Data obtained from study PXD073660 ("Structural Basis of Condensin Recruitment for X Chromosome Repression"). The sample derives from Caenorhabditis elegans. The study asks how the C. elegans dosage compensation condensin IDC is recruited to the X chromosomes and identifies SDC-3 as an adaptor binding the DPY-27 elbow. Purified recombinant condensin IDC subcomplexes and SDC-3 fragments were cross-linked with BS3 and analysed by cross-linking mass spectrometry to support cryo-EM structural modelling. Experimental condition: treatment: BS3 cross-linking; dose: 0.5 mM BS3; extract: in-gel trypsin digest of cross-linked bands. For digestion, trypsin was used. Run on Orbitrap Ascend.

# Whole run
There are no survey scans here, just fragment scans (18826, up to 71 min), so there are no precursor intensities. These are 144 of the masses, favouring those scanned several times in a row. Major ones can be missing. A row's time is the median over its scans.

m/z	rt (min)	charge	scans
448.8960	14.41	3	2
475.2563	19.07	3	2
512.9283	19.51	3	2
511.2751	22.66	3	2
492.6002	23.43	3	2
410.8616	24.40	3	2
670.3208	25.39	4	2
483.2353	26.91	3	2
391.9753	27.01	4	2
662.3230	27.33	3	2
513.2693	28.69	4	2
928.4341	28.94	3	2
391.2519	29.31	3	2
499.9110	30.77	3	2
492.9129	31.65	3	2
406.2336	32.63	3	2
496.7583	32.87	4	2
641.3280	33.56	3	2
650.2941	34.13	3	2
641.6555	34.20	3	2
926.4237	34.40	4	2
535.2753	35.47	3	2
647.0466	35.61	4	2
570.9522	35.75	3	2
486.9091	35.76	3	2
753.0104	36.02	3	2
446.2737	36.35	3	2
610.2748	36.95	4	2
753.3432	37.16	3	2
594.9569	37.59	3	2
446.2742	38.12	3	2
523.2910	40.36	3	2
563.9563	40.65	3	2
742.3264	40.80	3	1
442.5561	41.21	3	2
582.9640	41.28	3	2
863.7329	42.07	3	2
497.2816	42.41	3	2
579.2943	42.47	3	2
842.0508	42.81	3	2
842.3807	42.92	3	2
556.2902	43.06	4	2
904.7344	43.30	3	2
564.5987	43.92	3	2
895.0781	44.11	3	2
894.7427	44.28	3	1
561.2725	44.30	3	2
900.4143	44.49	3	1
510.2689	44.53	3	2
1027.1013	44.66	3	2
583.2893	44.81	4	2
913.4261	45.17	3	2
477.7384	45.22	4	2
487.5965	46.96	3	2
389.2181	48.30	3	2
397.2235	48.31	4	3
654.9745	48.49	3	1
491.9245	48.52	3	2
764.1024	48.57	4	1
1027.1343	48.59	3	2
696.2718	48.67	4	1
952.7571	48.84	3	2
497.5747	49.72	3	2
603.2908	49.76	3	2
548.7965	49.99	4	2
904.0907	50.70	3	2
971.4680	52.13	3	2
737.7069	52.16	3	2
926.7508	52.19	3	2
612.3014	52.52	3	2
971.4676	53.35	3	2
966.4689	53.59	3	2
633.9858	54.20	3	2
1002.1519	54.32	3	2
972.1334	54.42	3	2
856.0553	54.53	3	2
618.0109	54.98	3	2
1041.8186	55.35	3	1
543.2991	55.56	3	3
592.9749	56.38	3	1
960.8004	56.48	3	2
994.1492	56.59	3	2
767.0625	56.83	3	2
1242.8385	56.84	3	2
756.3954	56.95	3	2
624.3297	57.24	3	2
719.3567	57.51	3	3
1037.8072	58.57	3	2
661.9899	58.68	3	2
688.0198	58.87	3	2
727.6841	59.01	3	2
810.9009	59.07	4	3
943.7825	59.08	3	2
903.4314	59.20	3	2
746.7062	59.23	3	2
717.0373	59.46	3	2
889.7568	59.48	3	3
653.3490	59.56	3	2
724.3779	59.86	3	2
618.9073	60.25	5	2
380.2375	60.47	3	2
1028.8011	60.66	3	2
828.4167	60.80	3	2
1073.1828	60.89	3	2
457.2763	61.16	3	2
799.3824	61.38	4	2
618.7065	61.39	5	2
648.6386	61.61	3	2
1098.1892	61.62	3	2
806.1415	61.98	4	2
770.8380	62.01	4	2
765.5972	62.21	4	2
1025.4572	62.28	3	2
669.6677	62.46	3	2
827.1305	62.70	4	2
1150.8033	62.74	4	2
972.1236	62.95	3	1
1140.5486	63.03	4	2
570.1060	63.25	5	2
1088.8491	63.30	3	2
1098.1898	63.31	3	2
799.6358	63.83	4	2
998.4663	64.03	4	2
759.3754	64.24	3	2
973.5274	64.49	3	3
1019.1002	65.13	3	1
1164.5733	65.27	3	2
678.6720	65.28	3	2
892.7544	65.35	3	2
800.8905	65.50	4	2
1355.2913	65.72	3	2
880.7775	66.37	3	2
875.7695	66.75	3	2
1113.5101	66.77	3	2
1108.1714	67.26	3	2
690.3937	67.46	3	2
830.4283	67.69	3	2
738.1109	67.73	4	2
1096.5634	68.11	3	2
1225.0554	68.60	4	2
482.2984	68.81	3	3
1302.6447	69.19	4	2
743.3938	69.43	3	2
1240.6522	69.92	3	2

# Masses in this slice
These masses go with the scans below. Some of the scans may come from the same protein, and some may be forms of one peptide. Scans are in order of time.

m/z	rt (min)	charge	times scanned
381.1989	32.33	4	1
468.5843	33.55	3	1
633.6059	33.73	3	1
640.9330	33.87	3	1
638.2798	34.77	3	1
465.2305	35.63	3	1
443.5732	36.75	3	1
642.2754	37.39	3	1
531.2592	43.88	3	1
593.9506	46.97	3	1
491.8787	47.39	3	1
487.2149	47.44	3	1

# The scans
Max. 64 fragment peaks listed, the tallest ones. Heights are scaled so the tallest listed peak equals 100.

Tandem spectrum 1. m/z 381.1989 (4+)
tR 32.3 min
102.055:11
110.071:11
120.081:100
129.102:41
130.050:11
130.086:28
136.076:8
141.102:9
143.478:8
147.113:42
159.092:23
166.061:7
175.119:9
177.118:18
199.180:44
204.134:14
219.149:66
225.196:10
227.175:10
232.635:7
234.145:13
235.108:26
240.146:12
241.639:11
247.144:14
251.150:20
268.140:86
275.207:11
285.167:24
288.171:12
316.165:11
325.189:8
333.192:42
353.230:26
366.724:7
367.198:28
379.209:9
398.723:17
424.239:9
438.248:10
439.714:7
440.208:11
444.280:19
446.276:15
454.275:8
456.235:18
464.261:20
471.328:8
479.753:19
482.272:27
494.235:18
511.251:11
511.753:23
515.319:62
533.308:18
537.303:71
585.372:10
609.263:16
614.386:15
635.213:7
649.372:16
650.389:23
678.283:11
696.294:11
Assignments: 102.055 imm E | 120.081 imm F | 129.102 y1-H2O | 130.086 y1-NH3 | 147.113 y1 | 232.635 b4-H2O(2+) | 240.146 a2 | 241.639 b4(2+) | 268.140 b2 | 275.207 y2 | 325.189 y5(2+) | 353.230 a3 | 366.724 y6-CH4SO(2+) | 398.723 y6(2+) | 424.239 y7-CH4SO(2+) | 454.275 a4 | 456.235 y7(2+) | 464.261 b4-H2O | 471.328 y4-CH4SO | 482.272 b4 | 494.235 b8(2+) | 511.753 y8-H2O(2+) | 585.372 y5-CH4SO | 649.372 y5
Best match: E[Dehydrated]RITEDFNM[Oxidation]LKK
Conf.: weak
Next best: ERIT[Dehydrated]EDFNM[Oxidation]LKK, very weak; ERITE[Dehydrated]DFNM[Oxidation]LKK, very weak

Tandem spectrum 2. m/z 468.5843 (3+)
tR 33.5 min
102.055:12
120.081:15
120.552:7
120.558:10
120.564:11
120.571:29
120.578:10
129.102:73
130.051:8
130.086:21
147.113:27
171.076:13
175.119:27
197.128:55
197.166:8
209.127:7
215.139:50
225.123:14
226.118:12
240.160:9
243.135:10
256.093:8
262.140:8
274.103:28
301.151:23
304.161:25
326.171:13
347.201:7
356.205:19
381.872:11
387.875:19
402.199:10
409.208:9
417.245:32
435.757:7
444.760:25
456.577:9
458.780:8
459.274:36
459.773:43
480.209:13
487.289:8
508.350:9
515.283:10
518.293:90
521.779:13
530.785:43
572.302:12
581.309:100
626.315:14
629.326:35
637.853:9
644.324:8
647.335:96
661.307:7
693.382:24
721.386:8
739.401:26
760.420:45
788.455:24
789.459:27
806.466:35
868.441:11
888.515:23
Assignments: 102.055 a1 | 175.119 y1 | 209.127 y3(2+) | 215.139 a2 | 225.123 b2-H2O | 243.135 b2 | 256.093 int. TD[Carbamidomethyl]-H2O | 274.103 int. TD[Carbamidomethyl] | 301.151 int. D[Carbamidomethyl]K | 304.161 y2 | 326.171 b3-H2O | 387.875 y9(3+) | 402.199 int. TD[Carbamidomethyl]K | 417.245 y3 | 435.757 y7-H2O(2+) | 444.760 y7(2+) | 515.283 int. LTD[Carbamidomethyl]K | 518.293 y4 | 521.779 y8-H2O(2+) | 530.785 y8(2+) | 572.302 y9-H2O(2+) | 581.309 y9(2+) | 626.315 b5-H2O | 629.326 y5-H2O | 637.853 y10(2+) | 644.324 b5 | 647.335 y5 | 739.401 b6-H2O | 760.420 y6 | 868.441 b7-H2O | 888.515 y7
Best match: ELTD[Carbamidomethyl]KIETLER
Conf.: strong

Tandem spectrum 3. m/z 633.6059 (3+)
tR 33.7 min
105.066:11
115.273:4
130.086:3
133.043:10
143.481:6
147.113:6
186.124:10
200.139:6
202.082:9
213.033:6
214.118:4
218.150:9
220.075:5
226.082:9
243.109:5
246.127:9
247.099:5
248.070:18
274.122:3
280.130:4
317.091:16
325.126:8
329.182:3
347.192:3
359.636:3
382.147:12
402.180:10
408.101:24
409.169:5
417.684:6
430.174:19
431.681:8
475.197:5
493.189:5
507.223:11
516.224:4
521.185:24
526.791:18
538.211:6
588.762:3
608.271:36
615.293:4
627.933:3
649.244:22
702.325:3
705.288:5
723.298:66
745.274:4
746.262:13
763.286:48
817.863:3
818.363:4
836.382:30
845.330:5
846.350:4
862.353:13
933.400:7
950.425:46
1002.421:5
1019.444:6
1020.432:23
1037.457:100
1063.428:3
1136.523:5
Assignments: 130.086 y1-NH3 | 133.043 imm C(cam) | 147.113 y1 | 186.124 int. NV-CO | 200.139 y2-H2O | 202.082 int. SN | 214.118 int. NV | 218.150 y2 | 220.075 a2 | 243.109 int. QN | 246.127 int. C[Carbamidomethyl]I-CO | 248.070 b2 | 274.122 int. C[Carbamidomethyl]I | 329.182 y3-H2O | 347.192 y3 | 402.180 int. C[Carbamidomethyl]IQ | 408.101 b3 | 493.189 a4 | 507.223 y4 | 516.224 int. C[Carbamidomethyl]IQN | 521.185 b4 | 608.271 y5 | 627.933 prec-NH3(3+) | 649.244 b5 | 705.288 y6-H2O | 723.298 y6 | 745.274 b6-H2O | 746.262 b6-NH3 | 763.286 b6 | 817.863 y14-NH3(2+) | 818.363 y14-NH3(2+)+i | 836.382 y7 | 845.330 b7-NH3 | 862.353 b7 | 933.400 y8-NH3 | 950.425 y8 | 1019.444 y9-H2O | 1020.432 y9-NH3 | 1037.457 y9 | 1063.428 b9 | 1136.523 y10
Best match: SC[Carbamidomethyl]C[Carbamidomethyl]IQNVSNLDTC[Carbamidomethyl]EAK
Conf.: very strong

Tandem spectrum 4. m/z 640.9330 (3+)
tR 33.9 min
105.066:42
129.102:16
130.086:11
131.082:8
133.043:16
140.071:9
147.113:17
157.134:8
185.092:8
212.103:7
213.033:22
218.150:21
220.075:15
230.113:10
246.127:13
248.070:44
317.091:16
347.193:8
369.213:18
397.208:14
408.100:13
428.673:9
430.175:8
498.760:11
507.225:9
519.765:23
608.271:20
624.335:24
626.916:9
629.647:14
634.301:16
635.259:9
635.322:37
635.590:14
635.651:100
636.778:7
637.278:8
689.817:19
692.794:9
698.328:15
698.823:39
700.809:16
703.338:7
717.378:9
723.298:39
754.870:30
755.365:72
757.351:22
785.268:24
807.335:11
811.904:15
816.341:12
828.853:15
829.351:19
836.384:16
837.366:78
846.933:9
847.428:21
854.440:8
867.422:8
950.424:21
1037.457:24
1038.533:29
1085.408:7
Assignments: no ion series assigned
Best match: no reliable match

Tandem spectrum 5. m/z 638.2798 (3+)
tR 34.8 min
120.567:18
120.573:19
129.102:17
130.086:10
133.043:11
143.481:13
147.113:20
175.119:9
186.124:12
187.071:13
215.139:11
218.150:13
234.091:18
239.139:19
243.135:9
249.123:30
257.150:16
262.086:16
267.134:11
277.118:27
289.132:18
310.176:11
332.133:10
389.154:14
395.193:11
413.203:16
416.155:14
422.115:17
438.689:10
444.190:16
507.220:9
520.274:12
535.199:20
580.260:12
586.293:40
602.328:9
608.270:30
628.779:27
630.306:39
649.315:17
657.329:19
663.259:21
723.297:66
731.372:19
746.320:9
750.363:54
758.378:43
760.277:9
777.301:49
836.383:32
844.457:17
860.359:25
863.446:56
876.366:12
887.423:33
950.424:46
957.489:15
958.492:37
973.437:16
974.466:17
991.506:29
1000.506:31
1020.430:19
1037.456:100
Against scan 3, the neutral mass is about 14.02 Da heavier. Recurring here: scan 3's y1, y2, y4, y5, y6, y7, y8 and y9. Shifted by that mass: scan 3's b2 to 262.086, b3 to 422.115, b4 to 535.199, b5 to 663.259, b6 to 777.301.
Assignments: 129.102 y1-H2O | 130.086 y1-NH3 | 133.043 imm C(cam) | 147.113 y1 | 218.150 y2 | 234.091 a2 | 262.086 b2 | 422.115 b3 | 507.220 y4 | 535.199 b4 | 608.270 y5 | 663.259 b5 | 723.297 y6 | 760.277 b6-NH3 | 777.301 b6 | 836.383 y7 | 876.366 b7 | 950.424 y8 | 1020.430 y9-NH3 | 1037.456 y9
Best match: SC[Propionamide]C[Carbamidomethyl]IQNVSNLDTC[Carbamidomethyl]EAK
Conf.: moderate

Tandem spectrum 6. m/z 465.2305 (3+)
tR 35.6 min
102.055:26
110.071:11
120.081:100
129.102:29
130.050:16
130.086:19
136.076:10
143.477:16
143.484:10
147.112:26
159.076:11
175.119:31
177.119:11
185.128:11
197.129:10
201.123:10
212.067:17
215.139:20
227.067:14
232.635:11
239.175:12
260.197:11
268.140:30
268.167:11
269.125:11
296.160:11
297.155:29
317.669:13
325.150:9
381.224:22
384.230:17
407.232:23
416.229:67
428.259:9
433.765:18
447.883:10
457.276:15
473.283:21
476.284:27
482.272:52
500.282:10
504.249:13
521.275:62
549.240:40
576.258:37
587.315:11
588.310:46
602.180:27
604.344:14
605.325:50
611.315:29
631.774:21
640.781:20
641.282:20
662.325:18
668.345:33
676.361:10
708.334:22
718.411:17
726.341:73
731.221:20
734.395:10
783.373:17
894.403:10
Assignments: 102.055 a1 | 120.081 imm F | 129.102 y1-H2O | 130.086 y1-NH3 | 147.112 y1 | 197.129 int. IT-H2O | 215.139 int. IT | 227.067 int. E[Dehydrated]D | 260.197 y2 | 268.140 b2-H2O | 269.125 b2-NH3 | 297.155 b5-H2O(2+) | 381.224 b3-H2O | 407.232 y3 | 457.276 y4-CH4SO | 482.272 b4-H2O | 500.282 b4 | 504.249 y4-NH3 | 521.275 y4 | 604.344 y5-CH4SO | 611.315 b5 | 668.345 y5 | 708.334 b6-H2O | 726.341 b6 | 783.373 y6 | 894.403 y7
Best match: ERITE[Dehydrated]DFNM[Oxidation]LK
Conf.: moderate
Next best: ERITED[Dehydrated]FNM[Oxidation]LK, very weak; ERIT[Dehydrated]EDFNM[Oxidation]LK, very weak

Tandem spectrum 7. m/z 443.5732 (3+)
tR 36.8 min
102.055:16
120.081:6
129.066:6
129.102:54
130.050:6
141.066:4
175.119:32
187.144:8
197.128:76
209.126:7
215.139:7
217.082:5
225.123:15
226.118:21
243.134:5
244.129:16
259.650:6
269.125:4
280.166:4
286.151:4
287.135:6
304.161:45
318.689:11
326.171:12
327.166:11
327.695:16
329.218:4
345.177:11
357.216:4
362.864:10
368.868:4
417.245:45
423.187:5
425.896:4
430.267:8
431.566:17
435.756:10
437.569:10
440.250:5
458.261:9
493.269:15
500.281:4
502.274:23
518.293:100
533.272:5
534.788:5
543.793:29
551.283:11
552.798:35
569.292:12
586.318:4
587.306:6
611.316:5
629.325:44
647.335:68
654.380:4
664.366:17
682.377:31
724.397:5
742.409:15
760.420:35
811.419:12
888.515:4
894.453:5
Relative to scan 2, this peptide measures about 75.03 Da lighter. Recurring here: that scan's y1, y2, y3, y3(2+), y4, y5, y6 and y7. Shifted by that mass, divided by the ion's charge: that scan's b5 to 569.292, y8(2+) to 493.269, y9(2+) to 543.793, y9(3+) to 362.864.
Assignments: 102.055 a1 | 175.119 y1 | 209.126 y3(2+) | 215.139 a2 | 225.123 b2-H2O | 226.118 int. D[Dehydrated]K | 243.134 b2 | 259.650 y4(2+) | 286.151 y2-H2O | 287.135 y2-NH3 | 304.161 y2 | 326.171 b3-H2O | 327.166 int. TD[Dehydrated]K | 362.864 y9(3+) | 417.245 y3 | 423.187 b4-H2O | 435.756 y7-H2O(2+) | 437.569 prec-H2O(3+) | 440.250 int. LTD[Dehydrated]K | 493.269 y8(2+) | 500.281 y4-H2O | 518.293 y4 | 534.788 y9-H2O(2+) | 543.793 y9(2+) | 551.283 b5-H2O | 569.292 b5 | 629.325 y5-H2O | 647.335 y5 | 654.380 a6 | 664.366 b6-H2O | 682.377 b6 | 742.409 y6-H2O | 760.420 y6 | 811.419 b7 | 888.515 y7 | 894.453 b8-H2O
Best match: ELTD[Dehydrated]KIETLER
Conf.: weak
Next best: ELT[Dehydrated]DKIETLER, very weak; ELTDKIE[Dehydrated]TLER, very weak

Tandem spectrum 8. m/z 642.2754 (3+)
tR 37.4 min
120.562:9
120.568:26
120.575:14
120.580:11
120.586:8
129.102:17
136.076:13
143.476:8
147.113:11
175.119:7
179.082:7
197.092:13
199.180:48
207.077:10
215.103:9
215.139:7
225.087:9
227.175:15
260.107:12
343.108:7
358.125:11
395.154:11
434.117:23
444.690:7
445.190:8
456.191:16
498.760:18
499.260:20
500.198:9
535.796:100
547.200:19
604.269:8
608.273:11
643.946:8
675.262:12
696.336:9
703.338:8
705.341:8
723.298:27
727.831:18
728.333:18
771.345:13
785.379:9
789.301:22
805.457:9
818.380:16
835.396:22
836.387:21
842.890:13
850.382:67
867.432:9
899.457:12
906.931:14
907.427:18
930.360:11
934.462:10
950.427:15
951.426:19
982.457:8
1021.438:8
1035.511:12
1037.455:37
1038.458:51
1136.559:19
Against scan 3, this peptide measures about 26.01 Da heavier. The peaks in common include scan 3's y1, y5, y6, y7, y8 and y9. Moved by the same mass: that scan's b3 to 434.117, b4 to 547.200, b5 to 675.262, b6 to 789.301.
Assignments: 129.102 y1-H2O | 147.113 y1 | 434.117 b3 | 547.200 b4 | 608.273 y5 | 675.262 b5 | 723.298 y6 | 789.301 b6 | 818.380 y7-H2O | 836.387 y7 | 950.427 y8 | 1037.455 y9
Best match: [Delta:H(2)C(2)]-SC[Carbamidomethyl]C[Carbamidomethyl]IQNVSNLDTC[Carbamidomethyl]EAK
Conf.: strong

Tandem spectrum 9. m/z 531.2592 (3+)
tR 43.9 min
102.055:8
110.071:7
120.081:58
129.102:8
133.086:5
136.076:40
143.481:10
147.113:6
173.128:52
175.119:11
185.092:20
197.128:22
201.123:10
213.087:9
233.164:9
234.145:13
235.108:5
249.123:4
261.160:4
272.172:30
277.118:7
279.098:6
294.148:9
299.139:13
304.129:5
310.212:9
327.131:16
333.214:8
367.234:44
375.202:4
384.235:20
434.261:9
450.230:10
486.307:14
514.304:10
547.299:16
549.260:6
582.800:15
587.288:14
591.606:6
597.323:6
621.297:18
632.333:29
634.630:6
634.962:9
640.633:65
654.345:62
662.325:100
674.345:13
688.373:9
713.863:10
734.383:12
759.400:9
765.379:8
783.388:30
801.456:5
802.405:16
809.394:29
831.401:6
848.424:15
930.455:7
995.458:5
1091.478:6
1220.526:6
Assignments: 102.055 imm E | 120.081 imm F | 129.102 a1 | 136.076 b3(2+) | 147.113 y1 | 234.145 y2 | 333.214 y3 | 434.261 y4 | 597.323 y5 | 654.345 y6 | 765.379 y7-H2O | 783.388 y7 | 930.455 y8 | 995.458 b9
Best match: [Formyl]-KGGLYDFEGYTVSK
Conf.: very weak
Next best: K[Formyl]GGLYDFEGYTVSK, very weak

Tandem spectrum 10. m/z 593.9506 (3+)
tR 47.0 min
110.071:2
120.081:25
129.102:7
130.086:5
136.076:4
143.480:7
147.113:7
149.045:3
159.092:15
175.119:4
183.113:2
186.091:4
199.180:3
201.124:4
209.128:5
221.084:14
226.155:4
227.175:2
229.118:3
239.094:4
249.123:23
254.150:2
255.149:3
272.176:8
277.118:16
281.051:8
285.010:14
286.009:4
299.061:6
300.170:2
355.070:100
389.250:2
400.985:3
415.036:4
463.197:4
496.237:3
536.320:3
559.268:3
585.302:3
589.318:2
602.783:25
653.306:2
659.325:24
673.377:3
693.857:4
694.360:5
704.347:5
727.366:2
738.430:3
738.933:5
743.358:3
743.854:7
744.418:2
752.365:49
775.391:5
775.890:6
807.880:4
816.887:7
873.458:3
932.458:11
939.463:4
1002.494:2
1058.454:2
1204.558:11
Assignments: 110.071 imm H | 120.081 imm F | 129.102 y1-H2O | 130.086 y1-NH3 | 147.113 y1 | 159.092 imm W | 183.113 int. LS-H2O | 201.124 int. LS | 249.123 a2 | 272.176 int. WL-CO | 277.118 b2 | 300.170 int. WL | 389.250 y3 | 463.197 b3 | 536.320 y4 | 559.268 y9(2+) | 602.783 y10(2+) | 659.325 y11(2+) | 673.377 y5 | 743.358 y12-H2O(2+) | 743.854 y12-NH3(2+) | 744.418 y6 | 752.365 y12(2+) | 807.880 y13-H2O(2+) | 816.887 y13(2+) | 873.458 y7 | 1002.494 y8 | 1204.558 y10
Best match: FEWLSDEEAHFNKK
Conf.: very strong

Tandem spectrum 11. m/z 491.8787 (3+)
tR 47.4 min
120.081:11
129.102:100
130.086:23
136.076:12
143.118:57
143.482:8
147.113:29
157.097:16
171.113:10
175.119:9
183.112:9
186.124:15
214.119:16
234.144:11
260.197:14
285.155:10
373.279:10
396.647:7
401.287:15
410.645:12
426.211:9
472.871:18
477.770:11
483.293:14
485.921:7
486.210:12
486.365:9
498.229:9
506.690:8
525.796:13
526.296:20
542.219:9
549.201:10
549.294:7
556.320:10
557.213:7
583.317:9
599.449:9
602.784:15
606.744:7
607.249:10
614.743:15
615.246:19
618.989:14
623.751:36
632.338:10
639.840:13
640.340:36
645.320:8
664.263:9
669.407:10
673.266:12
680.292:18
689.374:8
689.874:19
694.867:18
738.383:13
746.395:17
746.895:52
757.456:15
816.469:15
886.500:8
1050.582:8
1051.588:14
Assignments: 120.081 imm F | 129.102 y1-H2O | 130.086 y1-NH3 | 136.076 imm Y | 147.113 y1 | 234.144 y2 | 472.871 y12(3+) | 542.219 y9(2+) | 614.743 y10-H2O(2+) | 615.246 y10-H2O(2+)+i | 623.751 y10(2+) | 680.292 y11(2+)
Best match: GGLYDFEGYTVSK and a calcium ion in place of two protons (+37.947 Da), position not fixed by the fragments
Conf.: weak

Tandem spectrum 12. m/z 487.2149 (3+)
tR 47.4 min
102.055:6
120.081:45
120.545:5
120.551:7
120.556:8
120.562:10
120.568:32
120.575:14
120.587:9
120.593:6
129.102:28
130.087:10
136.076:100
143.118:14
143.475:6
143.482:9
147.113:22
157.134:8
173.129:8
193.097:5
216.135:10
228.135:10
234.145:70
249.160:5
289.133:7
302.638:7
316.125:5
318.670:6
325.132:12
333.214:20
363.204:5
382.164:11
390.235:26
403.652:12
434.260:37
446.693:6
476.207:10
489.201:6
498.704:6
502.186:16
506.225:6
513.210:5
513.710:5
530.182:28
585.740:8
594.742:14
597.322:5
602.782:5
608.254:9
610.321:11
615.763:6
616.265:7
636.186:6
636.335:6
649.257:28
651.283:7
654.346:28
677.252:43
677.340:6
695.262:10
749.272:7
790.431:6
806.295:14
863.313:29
Assignments: 102.055 imm E | 120.081 imm F | 129.102 y1-H2O | 130.087 y1-NH3 | 136.076 imm Y | 147.113 y1 | 216.135 y2-H2O | 228.135 b3 | 234.145 y2 | 318.670 y6-H2O(2+) | 333.214 y3 | 434.260 y4 | 502.186 a5 | 530.182 b5 | 597.322 y5 | 636.335 y6-H2O | 649.257 a6 | 654.346 y6 | 677.252 b6 | 806.295 b7 | 863.313 b8
Best match: GGLYDFEGYTVSK with an aluminium ion in place of three protons (+23.958 Da); the site is not settled
Conf.: strong

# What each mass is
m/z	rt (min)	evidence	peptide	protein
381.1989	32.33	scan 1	E[Dehydrated]RITEDFNM[Oxidation]LKK (site uncertain)	mix-1
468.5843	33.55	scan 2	ELTD[Carbamidomethyl]KIETLER	mix-1
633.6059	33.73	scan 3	SC[Carbamidomethyl]C[Carbamidomethyl]IQNVSNLDTC[Carbamidomethyl]EAK	mix-1
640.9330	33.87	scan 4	unknown	-
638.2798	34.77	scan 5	SC[Propionamide]C[Carbamidomethyl]IQNVSNLDTC[Carbamidomethyl]EAK (uncertain)	mix-1, if the peptide is right
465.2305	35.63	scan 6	ERITE[Dehydrated]DFNM[Oxidation]LK (site uncertain)	mix-1
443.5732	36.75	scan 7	ELTD[Dehydrated]KIETLER (site uncertain)	mix-1
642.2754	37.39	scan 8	[Delta:H(2)C(2)]-SC[Carbamidomethyl]C[Carbamidomethyl]IQNVSNLDTC[Carbamidomethyl]EAK	mix-1
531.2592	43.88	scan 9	[Formyl]-KGGLYDFEGYTVSK (only a guess)	mix-1, if the peptide is right
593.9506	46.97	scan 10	FEWLSDEEAHFNKK	mix-1
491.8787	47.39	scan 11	GGLYDFEGYTVSK + a calcium ion in place of two protons (+37.947 Da) (site open) (only a guess)	mix-1, if the peptide is right
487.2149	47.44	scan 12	GGLYDFEGYTVSK and an aluminium ion in place of three protons (+23.958 Da), position not fixed by the fragments	mix-1

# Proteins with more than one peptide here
- Scans 1, 2, 3, 6, 7, 8, 10 and 12: 6 peptides of Mitotic chromosome and X-chromosome-associated protein mix-1 (mix-1, Q09591). These scans cover residues 953-979, 986-1012 and 1021-1032 of its 1244 residues. Scans 5, 9 and 11 may belong here too.